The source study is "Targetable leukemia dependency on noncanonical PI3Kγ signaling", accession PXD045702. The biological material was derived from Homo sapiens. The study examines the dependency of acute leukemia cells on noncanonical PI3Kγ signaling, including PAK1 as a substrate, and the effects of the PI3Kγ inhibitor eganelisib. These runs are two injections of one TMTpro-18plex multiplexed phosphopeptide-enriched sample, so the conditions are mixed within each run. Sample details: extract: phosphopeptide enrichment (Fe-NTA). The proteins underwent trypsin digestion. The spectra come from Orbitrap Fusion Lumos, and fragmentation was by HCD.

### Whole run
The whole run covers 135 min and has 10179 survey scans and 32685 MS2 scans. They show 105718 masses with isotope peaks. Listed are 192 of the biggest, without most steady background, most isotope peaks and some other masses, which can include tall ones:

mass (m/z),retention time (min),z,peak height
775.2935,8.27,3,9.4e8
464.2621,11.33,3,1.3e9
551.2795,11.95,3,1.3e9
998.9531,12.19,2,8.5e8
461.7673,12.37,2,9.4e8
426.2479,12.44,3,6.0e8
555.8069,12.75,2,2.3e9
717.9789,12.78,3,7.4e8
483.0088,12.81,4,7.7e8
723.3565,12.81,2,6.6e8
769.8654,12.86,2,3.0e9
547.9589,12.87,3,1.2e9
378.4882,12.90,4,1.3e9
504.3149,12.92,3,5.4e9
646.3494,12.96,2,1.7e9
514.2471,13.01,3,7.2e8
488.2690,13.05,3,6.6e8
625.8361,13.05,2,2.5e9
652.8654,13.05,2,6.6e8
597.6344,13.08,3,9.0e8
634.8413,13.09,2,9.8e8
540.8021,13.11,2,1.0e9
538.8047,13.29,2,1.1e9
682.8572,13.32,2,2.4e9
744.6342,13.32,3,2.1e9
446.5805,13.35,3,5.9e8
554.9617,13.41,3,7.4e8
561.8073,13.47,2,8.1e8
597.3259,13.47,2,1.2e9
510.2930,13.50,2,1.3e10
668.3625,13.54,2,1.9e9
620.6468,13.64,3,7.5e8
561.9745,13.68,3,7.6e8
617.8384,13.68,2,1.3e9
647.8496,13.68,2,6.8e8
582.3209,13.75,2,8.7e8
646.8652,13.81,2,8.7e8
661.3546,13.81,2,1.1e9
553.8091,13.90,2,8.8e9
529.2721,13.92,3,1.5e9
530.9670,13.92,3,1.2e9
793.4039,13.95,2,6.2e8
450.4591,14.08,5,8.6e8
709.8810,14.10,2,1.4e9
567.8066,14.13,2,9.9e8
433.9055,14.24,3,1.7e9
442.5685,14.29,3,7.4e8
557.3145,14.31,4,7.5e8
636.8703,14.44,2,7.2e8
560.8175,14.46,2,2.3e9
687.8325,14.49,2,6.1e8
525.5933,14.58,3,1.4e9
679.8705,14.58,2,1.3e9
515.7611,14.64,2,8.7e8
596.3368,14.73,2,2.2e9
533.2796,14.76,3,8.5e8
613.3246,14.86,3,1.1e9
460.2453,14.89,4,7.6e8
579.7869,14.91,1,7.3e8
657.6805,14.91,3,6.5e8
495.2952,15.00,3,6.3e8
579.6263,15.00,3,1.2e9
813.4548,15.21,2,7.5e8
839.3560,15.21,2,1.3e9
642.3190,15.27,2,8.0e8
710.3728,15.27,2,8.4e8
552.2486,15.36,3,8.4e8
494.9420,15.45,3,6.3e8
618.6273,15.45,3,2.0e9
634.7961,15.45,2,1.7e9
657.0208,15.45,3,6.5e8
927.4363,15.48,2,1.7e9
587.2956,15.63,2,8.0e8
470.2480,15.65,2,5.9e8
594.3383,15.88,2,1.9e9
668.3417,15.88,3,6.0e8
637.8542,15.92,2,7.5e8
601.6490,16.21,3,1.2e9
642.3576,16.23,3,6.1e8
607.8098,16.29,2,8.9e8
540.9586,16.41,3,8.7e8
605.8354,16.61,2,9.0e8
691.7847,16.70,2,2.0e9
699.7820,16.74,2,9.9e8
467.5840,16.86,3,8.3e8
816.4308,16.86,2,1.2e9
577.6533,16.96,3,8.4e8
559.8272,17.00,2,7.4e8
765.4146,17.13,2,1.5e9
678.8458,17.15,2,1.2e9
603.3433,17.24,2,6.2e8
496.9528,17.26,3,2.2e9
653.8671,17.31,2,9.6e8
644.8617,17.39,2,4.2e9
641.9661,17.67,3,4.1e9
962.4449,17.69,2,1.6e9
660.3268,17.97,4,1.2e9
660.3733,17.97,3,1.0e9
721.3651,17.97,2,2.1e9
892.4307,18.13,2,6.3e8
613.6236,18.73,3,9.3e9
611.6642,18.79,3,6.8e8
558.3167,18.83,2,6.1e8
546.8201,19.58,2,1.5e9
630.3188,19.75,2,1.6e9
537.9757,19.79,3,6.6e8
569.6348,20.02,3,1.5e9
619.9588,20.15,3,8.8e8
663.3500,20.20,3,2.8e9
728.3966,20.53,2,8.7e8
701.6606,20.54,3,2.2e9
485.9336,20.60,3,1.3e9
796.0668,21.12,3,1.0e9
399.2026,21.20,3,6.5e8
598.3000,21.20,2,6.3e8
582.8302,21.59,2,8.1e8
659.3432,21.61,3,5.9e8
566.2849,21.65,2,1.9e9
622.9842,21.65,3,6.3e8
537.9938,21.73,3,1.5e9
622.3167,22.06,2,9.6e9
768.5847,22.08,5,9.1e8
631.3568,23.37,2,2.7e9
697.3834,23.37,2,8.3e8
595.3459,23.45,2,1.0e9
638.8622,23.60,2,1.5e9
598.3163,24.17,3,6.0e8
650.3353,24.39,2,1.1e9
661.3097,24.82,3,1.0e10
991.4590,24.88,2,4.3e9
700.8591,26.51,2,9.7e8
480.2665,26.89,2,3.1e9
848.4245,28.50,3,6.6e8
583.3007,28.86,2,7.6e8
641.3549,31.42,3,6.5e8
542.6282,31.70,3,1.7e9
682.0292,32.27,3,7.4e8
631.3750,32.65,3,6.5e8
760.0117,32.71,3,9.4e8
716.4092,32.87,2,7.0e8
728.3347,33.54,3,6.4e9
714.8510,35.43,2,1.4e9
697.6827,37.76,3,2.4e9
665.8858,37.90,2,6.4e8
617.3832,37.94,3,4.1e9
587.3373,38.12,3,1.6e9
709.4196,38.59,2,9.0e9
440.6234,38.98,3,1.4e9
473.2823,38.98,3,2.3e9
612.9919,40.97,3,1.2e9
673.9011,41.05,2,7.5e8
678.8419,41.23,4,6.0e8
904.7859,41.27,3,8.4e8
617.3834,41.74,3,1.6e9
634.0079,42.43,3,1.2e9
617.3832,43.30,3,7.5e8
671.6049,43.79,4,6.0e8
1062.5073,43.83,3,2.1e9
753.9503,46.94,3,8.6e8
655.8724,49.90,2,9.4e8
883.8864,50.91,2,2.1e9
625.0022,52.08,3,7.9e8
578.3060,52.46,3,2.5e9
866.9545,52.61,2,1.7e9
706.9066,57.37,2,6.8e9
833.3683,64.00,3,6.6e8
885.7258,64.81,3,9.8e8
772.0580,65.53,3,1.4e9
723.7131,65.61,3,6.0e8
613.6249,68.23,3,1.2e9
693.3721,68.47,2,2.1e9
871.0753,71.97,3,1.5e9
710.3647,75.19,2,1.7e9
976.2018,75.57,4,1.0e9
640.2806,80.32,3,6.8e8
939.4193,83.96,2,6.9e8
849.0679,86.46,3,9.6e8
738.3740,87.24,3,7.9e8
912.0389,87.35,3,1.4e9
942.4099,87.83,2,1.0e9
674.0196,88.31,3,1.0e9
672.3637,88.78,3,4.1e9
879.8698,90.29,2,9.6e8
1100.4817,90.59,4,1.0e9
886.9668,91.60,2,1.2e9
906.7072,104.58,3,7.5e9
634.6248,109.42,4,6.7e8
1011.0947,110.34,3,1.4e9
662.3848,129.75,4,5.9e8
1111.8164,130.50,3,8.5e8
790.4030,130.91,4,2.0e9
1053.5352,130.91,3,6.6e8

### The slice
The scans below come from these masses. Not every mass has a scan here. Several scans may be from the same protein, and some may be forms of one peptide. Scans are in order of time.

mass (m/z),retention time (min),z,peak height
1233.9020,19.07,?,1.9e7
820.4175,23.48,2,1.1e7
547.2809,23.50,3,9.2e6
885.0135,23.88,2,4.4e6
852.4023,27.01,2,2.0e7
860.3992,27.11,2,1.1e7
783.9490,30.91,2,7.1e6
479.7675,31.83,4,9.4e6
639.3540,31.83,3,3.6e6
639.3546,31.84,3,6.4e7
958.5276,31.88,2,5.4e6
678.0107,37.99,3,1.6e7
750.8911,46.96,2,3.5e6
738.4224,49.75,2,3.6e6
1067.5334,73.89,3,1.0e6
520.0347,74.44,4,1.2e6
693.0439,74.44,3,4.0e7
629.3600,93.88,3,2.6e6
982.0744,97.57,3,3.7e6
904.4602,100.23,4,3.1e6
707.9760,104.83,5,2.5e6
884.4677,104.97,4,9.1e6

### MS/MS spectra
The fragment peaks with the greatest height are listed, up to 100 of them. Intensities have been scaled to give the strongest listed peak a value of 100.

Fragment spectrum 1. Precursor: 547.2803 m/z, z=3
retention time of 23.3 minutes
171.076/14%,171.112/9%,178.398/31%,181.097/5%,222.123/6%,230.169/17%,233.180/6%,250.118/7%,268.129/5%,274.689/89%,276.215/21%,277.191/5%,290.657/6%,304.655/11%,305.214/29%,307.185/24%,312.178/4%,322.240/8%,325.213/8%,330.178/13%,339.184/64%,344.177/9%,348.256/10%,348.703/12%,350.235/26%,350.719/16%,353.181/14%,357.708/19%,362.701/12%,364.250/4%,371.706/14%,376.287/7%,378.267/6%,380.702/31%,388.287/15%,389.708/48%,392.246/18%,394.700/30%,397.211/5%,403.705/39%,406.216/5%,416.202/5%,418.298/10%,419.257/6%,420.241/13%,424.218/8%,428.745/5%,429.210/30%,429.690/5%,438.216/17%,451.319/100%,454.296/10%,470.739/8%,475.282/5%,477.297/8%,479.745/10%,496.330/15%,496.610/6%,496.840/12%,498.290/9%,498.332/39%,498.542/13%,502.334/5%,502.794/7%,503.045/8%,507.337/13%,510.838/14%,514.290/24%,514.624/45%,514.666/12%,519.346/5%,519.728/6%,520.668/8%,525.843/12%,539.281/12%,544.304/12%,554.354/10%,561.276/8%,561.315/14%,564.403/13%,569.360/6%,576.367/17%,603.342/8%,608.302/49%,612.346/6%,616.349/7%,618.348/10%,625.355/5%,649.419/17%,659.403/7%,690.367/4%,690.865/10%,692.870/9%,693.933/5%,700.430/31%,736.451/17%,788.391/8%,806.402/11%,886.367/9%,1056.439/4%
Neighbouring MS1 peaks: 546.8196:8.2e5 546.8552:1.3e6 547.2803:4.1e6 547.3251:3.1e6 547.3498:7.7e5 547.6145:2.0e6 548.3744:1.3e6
Call: (+304.21)-SM(+15.99)S(+79.97)PTSTPK(+304.21) [almost certain, 99%]
Peaks accounted for: 274.689 y2²⁺, 305.214 intact tag, 325.213 y3²⁺, 364.250 a1, 392.246 b1, 419.257 y5²⁺, 451.319 y1, 475.282 b2-CH4SO, 514.624 prec-H3PO4³⁺, 539.281 b2, 608.302 b3-H3PO4, 649.419 y3, 736.451 y4, 806.402 b5-H3PO4, 886.367 b5-H2O

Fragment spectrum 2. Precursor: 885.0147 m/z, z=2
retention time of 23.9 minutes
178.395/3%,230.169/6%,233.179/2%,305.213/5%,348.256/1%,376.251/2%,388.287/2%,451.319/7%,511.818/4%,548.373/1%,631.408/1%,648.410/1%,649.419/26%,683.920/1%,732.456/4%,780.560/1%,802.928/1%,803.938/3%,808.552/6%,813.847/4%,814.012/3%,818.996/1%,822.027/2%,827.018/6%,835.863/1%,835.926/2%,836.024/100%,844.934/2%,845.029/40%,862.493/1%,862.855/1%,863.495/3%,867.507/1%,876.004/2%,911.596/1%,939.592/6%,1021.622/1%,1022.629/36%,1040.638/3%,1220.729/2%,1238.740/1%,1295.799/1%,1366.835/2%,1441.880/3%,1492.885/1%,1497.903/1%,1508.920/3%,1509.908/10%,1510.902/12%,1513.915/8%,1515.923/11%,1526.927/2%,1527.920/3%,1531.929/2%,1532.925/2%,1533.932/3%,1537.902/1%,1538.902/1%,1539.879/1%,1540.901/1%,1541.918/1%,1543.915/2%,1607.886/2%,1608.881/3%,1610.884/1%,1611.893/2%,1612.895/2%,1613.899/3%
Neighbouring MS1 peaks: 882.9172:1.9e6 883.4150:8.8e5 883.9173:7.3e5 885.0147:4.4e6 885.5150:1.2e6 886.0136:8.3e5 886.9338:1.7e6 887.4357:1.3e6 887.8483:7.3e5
Call: (+304.21)-AK(+304.21)MT(+79.97)PTK(+304.21) [almost certain, 98%]
Peaks accounted for: 305.213 intact tag, 348.256 a1, 376.251 b1, 451.319 y1, 511.818 b4-H3PO4²⁺, 631.408 y3-H2O, 649.419 y3, 732.456 y4-H3PO4, 780.560 a2, 808.552 b2, 836.024 prec-H3PO4²⁺, 863.495 y5-H3PO4, 876.004 prec-H2O²⁺, 911.596 a3, 939.592 b3, 1022.629 b4-H3PO4, 1220.729 b6-H3PO4, 1295.799 y6-H3PO4

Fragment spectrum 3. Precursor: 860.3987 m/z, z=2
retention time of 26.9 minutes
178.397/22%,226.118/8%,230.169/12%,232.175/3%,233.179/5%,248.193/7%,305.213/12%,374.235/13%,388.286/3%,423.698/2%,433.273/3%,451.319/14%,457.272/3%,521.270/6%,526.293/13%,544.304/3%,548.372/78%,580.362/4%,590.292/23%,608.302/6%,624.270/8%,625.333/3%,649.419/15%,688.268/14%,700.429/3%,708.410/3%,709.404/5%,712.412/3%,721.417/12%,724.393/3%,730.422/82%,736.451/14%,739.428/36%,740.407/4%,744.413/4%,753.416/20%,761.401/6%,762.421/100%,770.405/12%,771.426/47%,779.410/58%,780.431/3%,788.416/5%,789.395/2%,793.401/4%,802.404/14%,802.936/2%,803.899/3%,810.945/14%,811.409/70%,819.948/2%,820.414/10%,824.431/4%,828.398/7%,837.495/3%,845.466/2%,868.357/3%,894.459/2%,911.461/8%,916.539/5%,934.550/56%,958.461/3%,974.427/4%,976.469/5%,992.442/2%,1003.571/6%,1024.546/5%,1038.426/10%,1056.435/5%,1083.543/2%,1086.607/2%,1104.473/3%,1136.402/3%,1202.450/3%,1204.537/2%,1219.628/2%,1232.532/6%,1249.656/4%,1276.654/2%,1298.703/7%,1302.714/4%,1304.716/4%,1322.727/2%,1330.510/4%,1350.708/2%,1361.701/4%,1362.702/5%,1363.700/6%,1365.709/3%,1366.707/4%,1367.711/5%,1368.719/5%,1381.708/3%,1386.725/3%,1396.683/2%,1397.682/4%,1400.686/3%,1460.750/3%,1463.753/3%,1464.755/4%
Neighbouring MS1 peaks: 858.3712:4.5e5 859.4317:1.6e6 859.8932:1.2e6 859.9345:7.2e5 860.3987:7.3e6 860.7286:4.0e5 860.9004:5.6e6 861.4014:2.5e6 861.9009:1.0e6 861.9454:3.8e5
Compared with scan 1, this peptide measures about 79.96 Da heavier. Shared peaks include scan 1's y1, y3 and y4.
Call: (+304.21)-S(+79.97)M(+15.99)S(+79.97)PTSTPK(+304.21) [almost certain, 99%]
Peaks accounted for: 305.213 intact tag, 451.319 y1, 521.270 b2-H3PO4, 548.372 y2, 649.419 y3, 688.268 b3-H3PO4, 736.451 y4, 811.409 prec-H3PO4²⁺, 828.398 prec-CH4SO²⁺, 837.495 y5, 916.539 y6-H2O, 934.550 y6, 1003.571 y7-H3PO4, 1083.543 y7-H2O

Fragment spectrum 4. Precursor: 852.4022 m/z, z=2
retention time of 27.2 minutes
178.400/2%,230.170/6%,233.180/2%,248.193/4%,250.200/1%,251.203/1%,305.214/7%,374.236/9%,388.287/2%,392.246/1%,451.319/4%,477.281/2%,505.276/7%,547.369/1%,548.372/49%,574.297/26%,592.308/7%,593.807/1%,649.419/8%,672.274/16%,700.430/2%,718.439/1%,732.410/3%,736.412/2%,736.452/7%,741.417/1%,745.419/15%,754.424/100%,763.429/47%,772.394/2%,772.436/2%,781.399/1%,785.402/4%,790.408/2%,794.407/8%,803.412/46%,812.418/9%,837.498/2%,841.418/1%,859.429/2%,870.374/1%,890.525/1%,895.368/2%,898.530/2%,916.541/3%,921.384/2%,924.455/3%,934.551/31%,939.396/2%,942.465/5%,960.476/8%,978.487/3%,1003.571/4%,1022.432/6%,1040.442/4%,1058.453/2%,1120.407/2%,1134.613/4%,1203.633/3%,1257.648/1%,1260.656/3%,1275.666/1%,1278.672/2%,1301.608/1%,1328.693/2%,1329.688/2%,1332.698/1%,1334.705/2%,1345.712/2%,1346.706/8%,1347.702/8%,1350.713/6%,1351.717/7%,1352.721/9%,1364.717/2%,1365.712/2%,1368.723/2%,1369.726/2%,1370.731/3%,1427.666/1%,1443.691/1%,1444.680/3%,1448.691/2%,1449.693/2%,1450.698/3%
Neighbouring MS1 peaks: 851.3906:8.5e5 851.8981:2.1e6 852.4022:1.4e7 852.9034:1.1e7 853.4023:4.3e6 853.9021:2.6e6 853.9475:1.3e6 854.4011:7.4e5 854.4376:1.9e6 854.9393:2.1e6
Compared with scan 3, this peptide measures about 15.99 Da lighter. The peaks in common include scan 3's y1, y2, y3, y4, y5 and y6.
Call: (+304.21)-S(+79.97)MS(+79.97)PTSTPK(+304.21) [almost certain, 99%]
Peaks accounted for: 305.214 intact tag, 451.319 y1, 505.276 b2-H3PO4, 548.372 y2, 649.419 y3, 672.274 b3-H3PO4, 718.439 y4-H2O, 736.452 y4, 803.412 prec-H3PO4²⁺, 837.498 y5, 870.374 b5-H3PO4, 916.541 y6-H2O, 934.551 y6, 1003.571 y7-H3PO4, 1058.453 b7-H3PO4, 1134.613 y8-H3PO4

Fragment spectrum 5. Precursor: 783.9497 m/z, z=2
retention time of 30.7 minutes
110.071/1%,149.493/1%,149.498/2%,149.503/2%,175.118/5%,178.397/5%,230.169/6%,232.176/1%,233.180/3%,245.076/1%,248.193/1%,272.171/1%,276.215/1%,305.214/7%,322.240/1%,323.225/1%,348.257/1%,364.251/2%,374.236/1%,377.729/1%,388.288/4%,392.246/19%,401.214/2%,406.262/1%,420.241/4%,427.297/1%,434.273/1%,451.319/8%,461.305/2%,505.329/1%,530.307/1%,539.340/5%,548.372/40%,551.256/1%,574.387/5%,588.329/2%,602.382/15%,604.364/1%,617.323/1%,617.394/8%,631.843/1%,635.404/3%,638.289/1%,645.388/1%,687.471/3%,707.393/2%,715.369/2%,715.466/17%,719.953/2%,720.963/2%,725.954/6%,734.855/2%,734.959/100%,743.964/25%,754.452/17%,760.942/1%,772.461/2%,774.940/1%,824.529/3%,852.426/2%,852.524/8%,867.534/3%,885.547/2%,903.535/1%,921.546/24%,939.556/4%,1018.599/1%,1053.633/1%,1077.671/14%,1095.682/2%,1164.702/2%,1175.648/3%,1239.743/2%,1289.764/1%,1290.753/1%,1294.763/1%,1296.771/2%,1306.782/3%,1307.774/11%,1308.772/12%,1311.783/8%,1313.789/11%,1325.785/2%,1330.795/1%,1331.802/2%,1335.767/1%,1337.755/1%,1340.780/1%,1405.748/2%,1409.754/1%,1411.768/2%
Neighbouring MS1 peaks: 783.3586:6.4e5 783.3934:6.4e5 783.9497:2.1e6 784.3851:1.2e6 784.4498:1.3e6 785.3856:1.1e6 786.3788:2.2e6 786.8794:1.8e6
Call: (+304.21)-SPIIHS(+79.97)PK(+304.21) [almost certain, 99%]
Peaks accounted for: 110.071 Imm-H, 305.214 intact tag, 364.251 a1, 377.729 y4-H3PO4²⁺, 392.246 b1, 434.273 y5-H3PO4²⁺, 451.319 y1, 461.305 a2, 539.340 y7-H3PO4²⁺, 548.372 y2, 574.387 a3, 588.329 y7²⁺, 602.382 b3, 617.394 y3-H3PO4, 687.471 a4, 715.369 y3, 715.466 b4, 734.959 prec-H3PO4²⁺, 754.452 y4-H3PO4, 774.940 prec-H2O²⁺, 824.529 a5, 852.426 y4, 852.524 b5, 867.534 y5-H3PO4, 921.546 b6-H3PO4, 1018.599 b7-H3PO4, 1077.671 y7-H3PO4, 1175.648 y7

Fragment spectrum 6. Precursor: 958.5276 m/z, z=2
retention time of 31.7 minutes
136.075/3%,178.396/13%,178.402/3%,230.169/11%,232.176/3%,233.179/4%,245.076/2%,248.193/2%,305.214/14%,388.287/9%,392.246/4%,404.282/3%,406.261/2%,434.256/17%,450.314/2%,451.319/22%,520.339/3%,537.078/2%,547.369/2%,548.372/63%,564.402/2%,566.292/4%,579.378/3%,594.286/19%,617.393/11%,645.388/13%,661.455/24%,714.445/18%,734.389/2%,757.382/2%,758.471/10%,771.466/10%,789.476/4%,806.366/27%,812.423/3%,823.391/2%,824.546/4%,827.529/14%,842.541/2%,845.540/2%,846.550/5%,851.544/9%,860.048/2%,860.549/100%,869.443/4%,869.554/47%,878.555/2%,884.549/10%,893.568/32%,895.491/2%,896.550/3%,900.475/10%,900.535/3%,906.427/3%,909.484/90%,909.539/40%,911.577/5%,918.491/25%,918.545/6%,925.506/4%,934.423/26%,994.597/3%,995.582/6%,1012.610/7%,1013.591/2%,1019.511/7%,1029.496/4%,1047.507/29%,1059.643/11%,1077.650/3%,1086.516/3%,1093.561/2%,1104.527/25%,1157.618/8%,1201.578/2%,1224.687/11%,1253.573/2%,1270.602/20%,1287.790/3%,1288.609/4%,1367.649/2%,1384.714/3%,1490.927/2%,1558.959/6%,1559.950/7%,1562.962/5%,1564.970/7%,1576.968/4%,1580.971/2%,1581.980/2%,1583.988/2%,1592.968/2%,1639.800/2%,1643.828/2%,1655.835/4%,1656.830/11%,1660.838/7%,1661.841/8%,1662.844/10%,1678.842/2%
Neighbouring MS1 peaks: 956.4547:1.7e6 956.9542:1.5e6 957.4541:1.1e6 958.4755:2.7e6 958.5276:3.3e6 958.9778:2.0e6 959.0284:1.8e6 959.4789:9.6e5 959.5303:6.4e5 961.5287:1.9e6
Call: (+304.21)-SK(+304.21)S(+79.97)PS(+79.97)PLK(+304.21) [almost certain, 99%]
Peaks accounted for: 305.214 intact tag, 392.246 b1, 451.319 y1, 564.402 y2, 661.455 y3, 824.546 b2, 827.529 y5-H3PO4, 893.568 b3-H3PO4, 909.539 prec-H3PO4²⁺, 925.506 y5, 1157.618 b5-H3PO4

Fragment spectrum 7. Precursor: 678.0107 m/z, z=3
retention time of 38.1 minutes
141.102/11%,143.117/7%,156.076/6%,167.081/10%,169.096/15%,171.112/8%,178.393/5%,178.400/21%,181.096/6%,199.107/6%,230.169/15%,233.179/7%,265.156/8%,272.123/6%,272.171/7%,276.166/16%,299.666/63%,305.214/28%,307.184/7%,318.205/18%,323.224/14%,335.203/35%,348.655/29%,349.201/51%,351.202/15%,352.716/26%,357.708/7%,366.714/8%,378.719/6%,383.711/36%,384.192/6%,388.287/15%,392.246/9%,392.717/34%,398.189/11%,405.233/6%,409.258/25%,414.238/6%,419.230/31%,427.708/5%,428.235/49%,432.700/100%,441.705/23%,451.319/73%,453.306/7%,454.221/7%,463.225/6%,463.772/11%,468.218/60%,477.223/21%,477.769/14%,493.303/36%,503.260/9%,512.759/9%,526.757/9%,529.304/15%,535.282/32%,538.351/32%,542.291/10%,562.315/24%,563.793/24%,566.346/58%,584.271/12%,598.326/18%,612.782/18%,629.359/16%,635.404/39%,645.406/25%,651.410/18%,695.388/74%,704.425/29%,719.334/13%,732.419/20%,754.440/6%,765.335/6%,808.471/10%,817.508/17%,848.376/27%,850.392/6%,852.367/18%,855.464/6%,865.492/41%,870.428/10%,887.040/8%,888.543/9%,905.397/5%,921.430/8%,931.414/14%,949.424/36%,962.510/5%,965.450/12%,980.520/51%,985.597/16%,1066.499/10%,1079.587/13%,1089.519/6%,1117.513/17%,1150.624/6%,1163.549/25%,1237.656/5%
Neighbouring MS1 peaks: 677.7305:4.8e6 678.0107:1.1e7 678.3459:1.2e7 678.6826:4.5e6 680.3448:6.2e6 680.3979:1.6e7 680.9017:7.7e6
Call: (+304.21)-SHS(+79.97)VSAVDGLEDK(+304.21) [almost certain, 99%]
Peaks accounted for: 143.117 AV-CO internal, 171.112 AV internal, 265.156 b2²⁺, 272.123 VDG internal, 299.666 b3-H3PO4²⁺, 305.214 intact tag, 348.655 b3²⁺, 349.201 b4-H3PO4²⁺, 392.246 b1, 392.717 b5-H3PO4²⁺, 398.189 b4²⁺, 428.235 b6-H3PO4²⁺, 432.700 b5-H2O²⁺, 441.705 b5²⁺, 451.319 y1, 468.218 b6-H2O²⁺, 477.223 b6²⁺, 477.769 b7-H3PO4²⁺, 526.757 b7²⁺, 529.304 b2, 535.282 b8-H3PO4²⁺, 563.793 b9-H3PO4²⁺, 566.346 y2, 584.271 b8²⁺, 598.326 b3-H3PO4, 612.782 b9²⁺, 695.388 y3, 808.471 y4, 855.464 b6-H3PO4, 865.492 y5, 962.510 y6-H2O, 980.520 y6, 1079.587 y7, 1150.624 y8, 1237.656 y9

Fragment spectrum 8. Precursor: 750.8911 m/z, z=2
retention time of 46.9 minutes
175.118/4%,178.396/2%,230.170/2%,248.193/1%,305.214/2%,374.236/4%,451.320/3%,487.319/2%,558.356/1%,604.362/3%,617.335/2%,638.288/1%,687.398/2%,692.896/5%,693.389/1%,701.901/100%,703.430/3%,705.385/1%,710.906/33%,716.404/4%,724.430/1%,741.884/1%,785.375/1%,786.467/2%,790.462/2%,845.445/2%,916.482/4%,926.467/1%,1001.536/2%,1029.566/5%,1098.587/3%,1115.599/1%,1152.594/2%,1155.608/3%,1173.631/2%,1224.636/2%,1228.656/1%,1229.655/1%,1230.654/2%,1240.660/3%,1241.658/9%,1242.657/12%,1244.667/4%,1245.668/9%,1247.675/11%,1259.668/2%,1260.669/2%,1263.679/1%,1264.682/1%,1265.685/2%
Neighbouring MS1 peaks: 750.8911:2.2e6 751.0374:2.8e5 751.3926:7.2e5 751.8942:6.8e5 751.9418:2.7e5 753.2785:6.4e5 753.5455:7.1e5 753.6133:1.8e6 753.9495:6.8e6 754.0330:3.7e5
Call: (+304.21)-S(+79.97)IAEVSQNLR [almost certain, 99%]
Peaks accounted for: 175.118 y1, 305.214 intact tag, 487.319 b2-H3PO4, 558.356 b3-H3PO4, 617.335 y5, 687.398 b4-H3PO4, 701.901 prec-H3PO4²⁺, 716.404 y6, 741.884 prec-H2O²⁺, 785.375 b4, 786.467 b5-H3PO4, 845.445 y7, 916.482 y8, 1029.566 y9, 1115.599 b8-H3PO4

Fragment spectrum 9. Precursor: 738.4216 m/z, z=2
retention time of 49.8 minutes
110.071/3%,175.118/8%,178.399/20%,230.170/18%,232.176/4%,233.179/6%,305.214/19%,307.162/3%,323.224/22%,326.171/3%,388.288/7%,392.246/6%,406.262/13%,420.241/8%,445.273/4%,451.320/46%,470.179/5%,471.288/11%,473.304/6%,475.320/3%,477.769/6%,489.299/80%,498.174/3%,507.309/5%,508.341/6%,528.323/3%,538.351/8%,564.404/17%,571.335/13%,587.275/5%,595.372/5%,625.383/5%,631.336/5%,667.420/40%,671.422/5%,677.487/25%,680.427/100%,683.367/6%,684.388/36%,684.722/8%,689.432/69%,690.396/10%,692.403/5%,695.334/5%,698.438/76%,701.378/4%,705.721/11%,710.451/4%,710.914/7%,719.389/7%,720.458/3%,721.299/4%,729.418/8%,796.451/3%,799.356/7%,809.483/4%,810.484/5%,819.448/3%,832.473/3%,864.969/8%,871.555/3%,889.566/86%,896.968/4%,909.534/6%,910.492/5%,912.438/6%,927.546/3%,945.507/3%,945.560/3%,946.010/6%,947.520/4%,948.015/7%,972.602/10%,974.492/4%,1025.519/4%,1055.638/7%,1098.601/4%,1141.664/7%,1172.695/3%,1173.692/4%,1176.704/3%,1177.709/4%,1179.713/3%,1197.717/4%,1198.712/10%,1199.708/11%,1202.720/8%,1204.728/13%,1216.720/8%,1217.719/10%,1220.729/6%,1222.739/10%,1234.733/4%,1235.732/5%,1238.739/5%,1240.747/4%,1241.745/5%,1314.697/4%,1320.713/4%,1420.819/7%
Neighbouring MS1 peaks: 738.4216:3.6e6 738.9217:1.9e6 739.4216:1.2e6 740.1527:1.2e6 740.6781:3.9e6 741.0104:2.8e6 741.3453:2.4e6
Call: (+304.21)-TT(+79.97)PDIIK(+304.21) [highly likely, 95%]
Peaks accounted for: 305.214 intact tag, 326.171 PDI internal, 406.262 b1, 451.320 y1, 489.299 b2-H3PO4, 564.404 y2, 587.275 b2, 677.487 y3, 689.432 prec-H3PO4²⁺, 701.378 b4-H3PO4, 729.418 prec-H2O²⁺, 799.356 b4, 871.555 y5-H2O, 889.566 y5, 912.438 b5, 927.546 b6-H3PO4, 972.602 y6-H3PO4, 1025.519 b6

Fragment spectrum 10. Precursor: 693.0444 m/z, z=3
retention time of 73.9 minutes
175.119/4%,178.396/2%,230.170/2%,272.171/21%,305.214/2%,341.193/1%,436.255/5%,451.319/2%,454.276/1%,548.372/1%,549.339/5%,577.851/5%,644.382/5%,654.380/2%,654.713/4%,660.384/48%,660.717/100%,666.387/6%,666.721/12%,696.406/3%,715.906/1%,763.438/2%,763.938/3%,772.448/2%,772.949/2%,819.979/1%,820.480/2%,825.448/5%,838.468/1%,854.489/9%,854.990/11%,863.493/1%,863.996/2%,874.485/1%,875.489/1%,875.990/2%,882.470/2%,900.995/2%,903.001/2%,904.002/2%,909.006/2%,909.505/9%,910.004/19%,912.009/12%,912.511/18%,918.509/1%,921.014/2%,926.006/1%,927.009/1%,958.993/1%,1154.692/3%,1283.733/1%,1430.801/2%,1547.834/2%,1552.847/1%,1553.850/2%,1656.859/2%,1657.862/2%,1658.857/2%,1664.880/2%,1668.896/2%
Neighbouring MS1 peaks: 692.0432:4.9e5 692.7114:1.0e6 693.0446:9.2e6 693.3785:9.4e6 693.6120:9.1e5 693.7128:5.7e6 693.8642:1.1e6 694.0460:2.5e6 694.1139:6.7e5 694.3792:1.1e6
Call: (+304.21)-MIFEGPNK(+304.21)LS(+79.97)PR [almost certain, 99%]
Peaks accounted for: 175.119 y1, 272.171 y2, 305.214 intact tag, 341.193 y3-H3PO4, 436.255 b1, 454.276 y4-H3PO4, 549.339 b2, 577.851 y8-H3PO4²⁺, 660.384 prec-H3PO4³⁺, 660.717 prec-H3PO4³⁺ 13C, 696.406 b3, 715.906 y10-H3PO4²⁺, 763.438 b8²⁺, 763.938 b8²⁺ 13C, 772.448 y11-H3PO4²⁺, 772.949 y11-H3PO4²⁺ 13C, 819.979 b9²⁺, 820.480 b9²⁺ 13C, 825.448 b4, 854.489 b10-H3PO4²⁺, 854.990 b10-H3PO4²⁺ 13C, 882.470 b5, 1154.692 y8-H3PO4, 1283.733 y9-H3PO4, 1430.801 y10-H3PO4

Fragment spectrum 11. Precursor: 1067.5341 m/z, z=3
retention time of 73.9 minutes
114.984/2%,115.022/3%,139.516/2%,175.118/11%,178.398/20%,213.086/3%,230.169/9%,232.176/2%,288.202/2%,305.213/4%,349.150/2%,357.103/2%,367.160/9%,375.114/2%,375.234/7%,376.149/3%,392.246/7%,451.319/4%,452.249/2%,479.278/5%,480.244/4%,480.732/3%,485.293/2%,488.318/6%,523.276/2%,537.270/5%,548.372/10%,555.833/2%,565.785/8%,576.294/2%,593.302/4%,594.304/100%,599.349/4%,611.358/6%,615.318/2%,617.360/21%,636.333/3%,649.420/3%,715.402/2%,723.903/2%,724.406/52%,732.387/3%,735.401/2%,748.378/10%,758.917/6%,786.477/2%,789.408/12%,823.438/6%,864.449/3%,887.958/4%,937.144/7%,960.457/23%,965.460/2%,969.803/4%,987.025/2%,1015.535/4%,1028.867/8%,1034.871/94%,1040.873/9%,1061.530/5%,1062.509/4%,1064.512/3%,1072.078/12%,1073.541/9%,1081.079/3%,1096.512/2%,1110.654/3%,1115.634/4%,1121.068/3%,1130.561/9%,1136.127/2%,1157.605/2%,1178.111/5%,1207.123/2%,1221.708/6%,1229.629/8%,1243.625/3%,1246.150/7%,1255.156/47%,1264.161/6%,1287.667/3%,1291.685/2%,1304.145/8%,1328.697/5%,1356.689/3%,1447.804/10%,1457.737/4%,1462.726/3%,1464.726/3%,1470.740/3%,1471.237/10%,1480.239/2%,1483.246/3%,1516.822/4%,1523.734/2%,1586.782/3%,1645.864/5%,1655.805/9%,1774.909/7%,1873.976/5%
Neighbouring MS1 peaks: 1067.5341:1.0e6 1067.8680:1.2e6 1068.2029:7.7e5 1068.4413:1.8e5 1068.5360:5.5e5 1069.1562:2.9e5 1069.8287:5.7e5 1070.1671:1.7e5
Call: (+304.21)-SSDPGPDIGVVEES(+79.97)PEK(+304.21)GDEISLR [almost certain, 99%]
Peaks accounted for: 175.118 y1, 213.086 DP internal, 288.202 y2, 305.213 intact tag, 367.160 DPGP internal, 375.234 y3, 392.246 b1, 479.278 b2, 480.244 PGPDI internal, 488.318 y4, 576.294 b3-H2O, 594.304 b3, 599.349 y5-H2O, 611.358 y8²⁺, 617.360 y5, 715.402 y10-H2O²⁺, 724.406 y10²⁺, 732.387 y6, 748.378 b5, 758.917 y11-H3PO4²⁺, 789.408 y7, 823.438 y12-H3PO4²⁺, 887.958 y13-H3PO4²⁺, 960.457 b7, 987.025 y15-H3PO4²⁺, 1015.535 y16-H3PO4²⁺, 1034.871 prec-H3PO4³⁺, 1061.530 prec-H2O³⁺, 1072.078 y17-H3PO4²⁺, 1073.541 b8, 1121.068 y17²⁺, 1130.561 b9, 1157.605 b17-H3PO4²⁺, 1178.111 y19-H3PO4²⁺, 1221.708 y8, 1229.629 b10, 1243.625 b19-H3PO4²⁺, 1255.156 y21-H3PO4²⁺, 1304.145 y21²⁺, 1328.697 b11, 1447.804 y10, 1457.737 b12, 1516.822 y11-H3PO4, 1586.782 b13, 1645.864 y12-H3PO4, 1655.805 b14-H3PO4, 1774.909 y13-H3PO4, 1873.976 y14-H3PO4

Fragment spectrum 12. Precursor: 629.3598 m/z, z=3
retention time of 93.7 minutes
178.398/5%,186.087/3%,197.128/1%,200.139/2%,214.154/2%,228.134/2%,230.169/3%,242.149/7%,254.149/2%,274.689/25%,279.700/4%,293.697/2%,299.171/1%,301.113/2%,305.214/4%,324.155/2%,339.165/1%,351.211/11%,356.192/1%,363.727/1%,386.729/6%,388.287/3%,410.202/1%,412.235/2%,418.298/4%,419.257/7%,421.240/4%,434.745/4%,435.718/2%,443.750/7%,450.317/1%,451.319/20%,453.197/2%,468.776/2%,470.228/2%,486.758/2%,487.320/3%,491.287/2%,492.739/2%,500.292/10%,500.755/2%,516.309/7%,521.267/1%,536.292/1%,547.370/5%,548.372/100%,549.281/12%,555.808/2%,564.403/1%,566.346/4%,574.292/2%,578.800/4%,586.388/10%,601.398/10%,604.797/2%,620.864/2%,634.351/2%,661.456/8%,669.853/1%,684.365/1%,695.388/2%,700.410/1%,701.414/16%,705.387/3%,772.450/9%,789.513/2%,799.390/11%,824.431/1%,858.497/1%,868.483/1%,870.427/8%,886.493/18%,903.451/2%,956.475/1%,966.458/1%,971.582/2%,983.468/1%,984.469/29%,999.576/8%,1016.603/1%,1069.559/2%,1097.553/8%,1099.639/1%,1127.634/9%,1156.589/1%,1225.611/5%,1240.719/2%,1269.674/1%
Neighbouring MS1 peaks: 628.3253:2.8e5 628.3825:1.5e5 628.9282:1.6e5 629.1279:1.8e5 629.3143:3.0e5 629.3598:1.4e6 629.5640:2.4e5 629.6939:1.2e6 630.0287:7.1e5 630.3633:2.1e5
Call: (+304.21)-LS(+79.97)VDANLQIPK(+304.21) [almost certain, 99%]
Peaks accounted for: 186.087 AN internal, 200.139 NL-CO internal, 214.154 LQ-CO internal, 228.134 NL internal, 242.149 LQ internal, 274.689 y2²⁺, 299.171 ANL internal, 301.113 DAN internal, 305.214 intact tag, 356.192 NLQ internal, 418.298 b1, 451.319 y1, 487.320 b2-H3PO4, 548.372 y2, 586.388 b3-H3PO4, 661.456 y3, 684.365 b3, 701.414 b4-H3PO4, 772.450 b5-H3PO4, 789.513 y4, 799.390 b4, 870.427 b5, 886.493 b6-H3PO4, 956.475 a6, 966.458 b6-H2O, 984.469 b6, 999.576 b7-H3PO4, 1069.559 a7, 1097.553 b7, 1127.634 b8-H3PO4, 1225.611 b8, 1240.719 b9-H3PO4

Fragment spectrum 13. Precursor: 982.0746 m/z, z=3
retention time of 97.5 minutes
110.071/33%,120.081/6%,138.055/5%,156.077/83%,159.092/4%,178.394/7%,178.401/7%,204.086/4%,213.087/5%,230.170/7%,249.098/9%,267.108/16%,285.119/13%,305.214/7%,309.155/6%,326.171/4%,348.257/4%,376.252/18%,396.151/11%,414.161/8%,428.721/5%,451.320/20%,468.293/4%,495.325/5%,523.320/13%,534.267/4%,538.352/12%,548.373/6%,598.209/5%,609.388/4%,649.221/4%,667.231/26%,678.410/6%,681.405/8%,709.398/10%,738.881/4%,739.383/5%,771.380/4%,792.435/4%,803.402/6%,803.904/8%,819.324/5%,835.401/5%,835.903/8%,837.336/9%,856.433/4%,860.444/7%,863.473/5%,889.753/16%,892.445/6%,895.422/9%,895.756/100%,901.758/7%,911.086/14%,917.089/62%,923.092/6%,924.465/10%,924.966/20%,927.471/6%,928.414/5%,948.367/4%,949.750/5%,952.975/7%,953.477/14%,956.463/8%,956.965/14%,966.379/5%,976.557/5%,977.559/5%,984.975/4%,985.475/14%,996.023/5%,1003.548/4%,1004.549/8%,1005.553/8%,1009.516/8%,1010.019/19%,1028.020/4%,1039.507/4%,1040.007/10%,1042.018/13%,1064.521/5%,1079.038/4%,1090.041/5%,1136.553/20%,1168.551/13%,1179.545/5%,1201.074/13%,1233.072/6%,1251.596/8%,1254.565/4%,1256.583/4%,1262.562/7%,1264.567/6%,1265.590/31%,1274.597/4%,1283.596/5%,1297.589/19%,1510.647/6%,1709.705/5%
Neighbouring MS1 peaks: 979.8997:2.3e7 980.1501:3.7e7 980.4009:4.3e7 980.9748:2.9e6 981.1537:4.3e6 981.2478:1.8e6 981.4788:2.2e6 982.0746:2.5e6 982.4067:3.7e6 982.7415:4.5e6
Call: (+304.21)-AFWM(+15.99)AIGGDRDEIEGLS(+79.97)S(+79.97)DEEH [almost certain, 99%]
Peaks accounted for: 110.071 Imm-H, 120.081 Imm-F, 156.077 y1, 159.092 Imm-W, 267.108 y2-H2O, 285.119 y2, 305.214 intact tag, 348.257 a1, 376.252 b1, 396.151 y3-H2O, 414.161 y3, 495.325 a2, 523.320 b2, 598.209 y5-H3PO4, 681.405 a3, 709.398 b3, 792.435 b4-CH4SO, 835.401 b12²⁺, 835.903 b12²⁺ 13C, 856.433 b4, 863.473 b5-CH4SO, 927.471 b5, 956.463 b14²⁺, 956.965 b14²⁺ 13C, 976.557 b6-CH4SO, 977.559 b6-CH4SO 13C, 984.975 b15²⁺

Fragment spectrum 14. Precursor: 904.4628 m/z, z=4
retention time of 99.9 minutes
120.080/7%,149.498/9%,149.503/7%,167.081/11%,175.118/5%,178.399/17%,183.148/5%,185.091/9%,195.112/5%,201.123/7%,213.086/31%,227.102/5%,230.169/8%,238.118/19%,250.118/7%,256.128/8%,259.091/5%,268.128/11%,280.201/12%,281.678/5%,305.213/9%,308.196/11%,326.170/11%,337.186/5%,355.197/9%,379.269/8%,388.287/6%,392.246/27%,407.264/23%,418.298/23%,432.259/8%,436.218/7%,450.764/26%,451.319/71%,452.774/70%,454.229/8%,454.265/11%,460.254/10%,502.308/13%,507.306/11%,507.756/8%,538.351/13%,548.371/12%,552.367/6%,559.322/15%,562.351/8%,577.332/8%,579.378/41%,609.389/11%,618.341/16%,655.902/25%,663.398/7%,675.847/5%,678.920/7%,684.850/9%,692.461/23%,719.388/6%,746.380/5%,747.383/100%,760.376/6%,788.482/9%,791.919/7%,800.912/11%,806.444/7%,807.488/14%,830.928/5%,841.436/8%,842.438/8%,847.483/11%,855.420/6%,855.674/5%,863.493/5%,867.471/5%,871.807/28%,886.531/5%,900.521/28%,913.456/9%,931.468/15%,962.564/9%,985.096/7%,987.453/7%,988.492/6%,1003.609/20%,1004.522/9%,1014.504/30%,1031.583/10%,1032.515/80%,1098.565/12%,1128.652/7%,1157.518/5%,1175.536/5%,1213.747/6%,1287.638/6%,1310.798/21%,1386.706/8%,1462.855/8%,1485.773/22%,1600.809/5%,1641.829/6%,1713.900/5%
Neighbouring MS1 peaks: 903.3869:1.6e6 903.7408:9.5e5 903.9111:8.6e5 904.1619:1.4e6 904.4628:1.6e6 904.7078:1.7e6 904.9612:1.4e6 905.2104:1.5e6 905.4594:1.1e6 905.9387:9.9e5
Call: (+304.21)-SPEEPSTPGTVVSS(+79.97)PS(+79.97)ISTPPIVPDIQK(+304.21) [about even, 45%] or (+304.21)-SPEEPSTPGTVVSS(+79.97)PSIST(+79.97)PPIVPDIQK(+304.21) [less likely, 15%] or (+304.21)-SPEEPSTPGTVVS(+79.97)SPS(+79.97)ISTPPIVPDIQK(+304.21) [less likely, 10%] or (+304.21)-SPEEPSTPGTVVSS(+79.97)PSIS(+79.97)TPPIVPDIQK(+304.21) [less likely, 10%]
Fragments explained for the leading candidate: 167.081 PS-H2O internal, 185.091 PS internal, 195.112 PP internal, 201.123 TV internal, 213.086 PD internal, 227.102 PE internal, 238.118 TPG-H2O internal, 256.128 TPG internal, 259.091 EE internal, 281.678 y2-NH3²⁺, 305.213 intact tag, 308.196 PPI internal, 326.170 PDI internal, 355.197 PGTV internal, 392.246 b1, 407.264 PPIV internal, 451.319 y1, 452.774 y5²⁺, 454.229 PDIQ internal, 454.265 PGTVV internal, 502.308 y6²⁺, 562.351 y2-NH3, 579.378 y2, 618.341 b3, 655.902 y9²⁺, 692.461 y3, 719.388 a4, 747.383 b4, 807.488 y4, 886.531 y5-H2O, 913.456 b6-H2O, 931.468 b6, 1003.609 y6, 1004.522 a7, 1014.504 b7-H2O, 1032.515 b7, 1213.747 y8, 1287.638 b10, 1310.798 y9, 1386.706 b11, 1485.773 b12, 1641.829 b14-H3PO4

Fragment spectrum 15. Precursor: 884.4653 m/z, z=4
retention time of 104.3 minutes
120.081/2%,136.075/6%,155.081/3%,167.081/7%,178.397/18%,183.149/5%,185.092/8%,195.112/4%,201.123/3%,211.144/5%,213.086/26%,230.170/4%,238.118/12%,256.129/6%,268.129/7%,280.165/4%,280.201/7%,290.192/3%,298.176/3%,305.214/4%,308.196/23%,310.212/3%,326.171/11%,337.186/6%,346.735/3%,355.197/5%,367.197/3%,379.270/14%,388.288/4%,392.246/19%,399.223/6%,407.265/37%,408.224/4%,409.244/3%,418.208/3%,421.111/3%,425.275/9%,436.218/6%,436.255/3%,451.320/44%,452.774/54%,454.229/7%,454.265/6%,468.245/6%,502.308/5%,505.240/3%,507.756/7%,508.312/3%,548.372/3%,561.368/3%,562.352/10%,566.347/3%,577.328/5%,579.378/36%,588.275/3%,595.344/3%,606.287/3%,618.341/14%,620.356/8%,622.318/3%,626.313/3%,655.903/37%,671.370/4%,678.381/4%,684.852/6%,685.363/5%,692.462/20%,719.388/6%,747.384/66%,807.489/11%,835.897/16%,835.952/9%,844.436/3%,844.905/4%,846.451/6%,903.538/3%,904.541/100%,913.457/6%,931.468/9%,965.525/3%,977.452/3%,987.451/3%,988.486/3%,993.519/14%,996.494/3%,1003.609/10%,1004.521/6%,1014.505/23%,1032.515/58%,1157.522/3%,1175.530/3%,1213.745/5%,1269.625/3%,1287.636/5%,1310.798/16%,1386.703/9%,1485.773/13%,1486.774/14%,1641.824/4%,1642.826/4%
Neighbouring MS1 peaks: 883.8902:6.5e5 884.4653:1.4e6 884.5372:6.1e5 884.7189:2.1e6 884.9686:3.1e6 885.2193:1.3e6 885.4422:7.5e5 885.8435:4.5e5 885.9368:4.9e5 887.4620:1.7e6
Call: (+304.21)-SPEEPSTPGTVVSS(+79.97)PSISTPPIVPDIQK(+304.21) [less likely, 35%] or (+304.21)-SPEEPSTPGTVVSSPSIS(+79.97)TPPIVPDIQK(+304.21) [less likely, 25%] or (+304.21)-SPEEPSTPGTVVSSPSIST(+79.97)PPIVPDIQK(+304.21) [less likely, 20%] or (+304.21)-SPEEPSTPGTVVS(+79.97)SPSISTPPIVPDIQK(+304.21) [less likely, 5%]
Fragments explained for the leading candidate: 155.081 PG internal, 167.081 PS-H2O internal, 183.149 PI-CO internal, 185.092 PS internal, 195.112 PP internal, 201.123 TV internal, 211.144 PI internal, 213.086 PD internal, 238.118 TPG-H2O internal, 256.129 TPG internal, 280.165 PSI-H2O internal, 290.192 y2²⁺, 298.176 PSI internal, 305.214 intact tag, 308.196 PPI internal, 310.212 PIV internal, 326.171 PDI internal, 346.735 y3²⁺, 355.197 PGTV internal, 392.246 b1, 399.223 ISTP internal, 407.265 PPIV internal, 409.244 TPPI internal, 451.320 y1, 452.774 y5²⁺, 454.229 PDIQ internal, 454.265 PGTVV internal, 502.308 y6²⁺, 561.368 y2-H2O, 562.352 y2-NH3, 579.378 y2, 618.341 b3, 655.903 y9²⁺, 692.462 y3, 719.388 a4, 747.384 b4, 807.489 y4, 844.436 b5, 904.541 y5, 913.457 b6-H2O, 931.468 b6, 1003.609 y6, 1004.521 a7, 1014.505 b7-H2O, 1032.515 b7, 1213.745 y8, 1269.625 b10-H2O, 1287.636 b10, 1310.798 y9, 1386.703 b11, 1485.773 b12, 1486.774 b12 13C, 1641.824 b14-H3PO4, 1642.826 b14-H3PO4 13C

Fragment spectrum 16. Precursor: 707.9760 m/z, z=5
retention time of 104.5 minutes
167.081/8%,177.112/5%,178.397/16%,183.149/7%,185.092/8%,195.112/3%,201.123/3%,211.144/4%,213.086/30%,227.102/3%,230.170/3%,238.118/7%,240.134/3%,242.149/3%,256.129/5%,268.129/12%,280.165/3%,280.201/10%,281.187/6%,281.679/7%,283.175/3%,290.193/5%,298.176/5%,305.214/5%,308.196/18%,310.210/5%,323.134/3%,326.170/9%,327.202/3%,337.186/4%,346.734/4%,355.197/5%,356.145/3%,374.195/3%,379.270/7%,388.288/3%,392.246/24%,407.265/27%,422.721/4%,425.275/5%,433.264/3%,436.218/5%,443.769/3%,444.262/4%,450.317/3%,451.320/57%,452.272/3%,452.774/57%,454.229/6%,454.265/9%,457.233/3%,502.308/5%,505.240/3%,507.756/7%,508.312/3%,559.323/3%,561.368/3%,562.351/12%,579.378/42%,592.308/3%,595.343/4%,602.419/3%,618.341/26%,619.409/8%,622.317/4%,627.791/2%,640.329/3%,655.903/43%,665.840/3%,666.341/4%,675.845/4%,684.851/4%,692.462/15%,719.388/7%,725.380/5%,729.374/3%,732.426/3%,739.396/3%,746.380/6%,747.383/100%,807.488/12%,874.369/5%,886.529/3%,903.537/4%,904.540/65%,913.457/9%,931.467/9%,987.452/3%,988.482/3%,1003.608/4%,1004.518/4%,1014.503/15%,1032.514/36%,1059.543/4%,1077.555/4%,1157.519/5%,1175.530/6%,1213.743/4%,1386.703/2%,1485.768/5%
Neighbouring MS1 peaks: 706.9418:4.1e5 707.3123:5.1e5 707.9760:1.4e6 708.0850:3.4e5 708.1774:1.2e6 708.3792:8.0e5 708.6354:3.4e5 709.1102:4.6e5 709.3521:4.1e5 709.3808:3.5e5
Call: (+304.21)-SPEEPSTPGTVVSS(+79.97)PSISTPPIVPDIQK(+304.21) isolated at M+1 [less likely, 35%] or (+304.21)-SPEEPSTPGTVVSSPSIS(+79.97)TPPIVPDIQK(+304.21) isolated at M+1 [less likely, 25%] or (+304.21)-SPEEPSTPGTVVSSPSIST(+79.97)PPIVPDIQK(+304.21) isolated at M+1 [less likely, 20%] or (+304.21)-SPEEPSTPGTVVS(+79.97)SPSISTPPIVPDIQK(+304.21) isolated at M+1 [less likely, 10%]
Fragments explained for the leading candidate: 167.081 PS-H2O internal, 183.149 PI-CO internal, 185.092 PS internal, 195.112 PP internal, 201.123 TV internal, 211.144 PI internal, 213.086 PD internal, 227.102 PE internal, 238.118 TPG-H2O internal, 242.149 IQ internal, 256.129 TPG internal, 280.165 PSI-H2O internal, 281.679 y2-NH3²⁺, 290.193 y2²⁺, 298.176 PSI internal, 305.214 intact tag, 308.196 PPI internal, 310.210 PIV internal, 326.170 PDI internal, 346.734 y3²⁺, 355.197 PGTV internal, 356.145 PEE internal, 392.246 b1, 407.265 PPIV internal, 443.769 y5-H2O²⁺, 444.262 y5-NH3²⁺, 451.320 y1, 452.774 y5²⁺, 454.229 PDIQ internal, 454.265 PGTVV internal, 502.308 y6²⁺, 561.368 y2-H2O, 562.351 y2-NH3, 579.378 y2, 618.341 b3, 655.903 y9²⁺, 692.462 y3, 719.388 a4, 729.374 b4-H2O, 747.383 b4, 807.488 y4, 886.529 y5-H2O, 904.540 y5, 913.457 b6-H2O, 931.467 b6, 1003.608 y6, 1004.518 a7, 1014.503 b7-H2O, 1032.514 b7, 1213.743 y8, 1386.703 b11, 1485.768 b12

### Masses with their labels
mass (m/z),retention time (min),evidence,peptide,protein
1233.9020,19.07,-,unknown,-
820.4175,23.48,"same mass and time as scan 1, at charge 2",(+304.21)-SM(+15.99)S(+79.97)PTSTPK(+304.21),PCF11
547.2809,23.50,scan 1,(+304.21)-SM(+15.99)S(+79.97)PTSTPK(+304.21),PCF11
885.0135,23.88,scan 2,(+304.21)-AK(+304.21)MT(+79.97)PTK(+304.21),TICRR (or a close relative)
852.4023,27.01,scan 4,(+304.21)-S(+79.97)MS(+79.97)PTSTPK(+304.21),PCF11
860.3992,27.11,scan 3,(+304.21)-S(+79.97)M(+15.99)S(+79.97)PTSTPK(+304.21),PCF11
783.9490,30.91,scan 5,(+304.21)-SPIIHS(+79.97)PK(+304.21),PCF11
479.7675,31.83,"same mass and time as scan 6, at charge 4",(+304.21)-SK(+304.21)S(+79.97)PS(+79.97)PLK(+304.21),PCF11
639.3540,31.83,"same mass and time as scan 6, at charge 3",(+304.21)-SK(+304.21)S(+79.97)PS(+79.97)PLK(+304.21),PCF11
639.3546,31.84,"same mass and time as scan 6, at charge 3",(+304.21)-SK(+304.21)S(+79.97)PS(+79.97)PLK(+304.21),PCF11
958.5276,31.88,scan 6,(+304.21)-SK(+304.21)S(+79.97)PS(+79.97)PLK(+304.21),PCF11
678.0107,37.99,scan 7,(+304.21)-SHS(+79.97)VSAVDGLEDK(+304.21),TICRR
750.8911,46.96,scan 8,(+304.21)-S(+79.97)IAEVSQNLR,TICRR
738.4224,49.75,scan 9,(+304.21)-TT(+79.97)PDIIK(+304.21),TICRR (or a close relative)
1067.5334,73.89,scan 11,(+304.21)-SSDPGPDIGVVEES(+79.97)PEK(+304.21)GDEISLR,TICRR
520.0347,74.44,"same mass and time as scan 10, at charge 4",(+304.21)-MIFEGPNK(+304.21)LS(+79.97)PR,PCF11
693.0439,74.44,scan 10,(+304.21)-MIFEGPNK(+304.21)LS(+79.97)PR,PCF11
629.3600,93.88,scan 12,(+304.21)-LS(+79.97)VDANLQIPK(+304.21),PCF11
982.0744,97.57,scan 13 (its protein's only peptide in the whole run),(+304.21)-AFWM(+15.99)AIGGDRDEIEGLS(+79.97)S(+79.97)DEEH,AAGAB (rests on one peptide)
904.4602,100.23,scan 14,(+304.21)-SPEEPSTPGTVVSS(+79.97)PS(+79.97)ISTPPIVPDIQK(+304.21) (only a guess),"PCF11, if the peptide is right"
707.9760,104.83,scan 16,(+304.21)-SPEEPSTPGTVVSS(+79.97)PSISTPPIVPDIQK(+304.21) isolated at M+1 (site uncertain),PCF11
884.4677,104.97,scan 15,(+304.21)-SPEEPSTPGTVVSS(+79.97)PSISTPPIVPDIQK(+304.21) (site uncertain),PCF11

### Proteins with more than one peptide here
- Scans 1, 3, 4, 5, 6, 10, 12, 15 and 16: 6 peptides of Pre-mRNA cleavage complex 2 protein Pcf11 (PCF11, O94913). These scans cover residues 169-196, 368-375, 489-496, 509-517, 644-654 and 768-779 of its 1555 residues. Scan 14 may belong here too.
- Scans 2, 7, 8, 9 and 11: 5 peptides of Treslin (TICRR, Q7Z2Z1). These scans cover residues 865-874, 936-948, 988-1011, 1143-1149 and 1677-1683 of its 1910 residues. 2 of the peptides could also come from a close relative.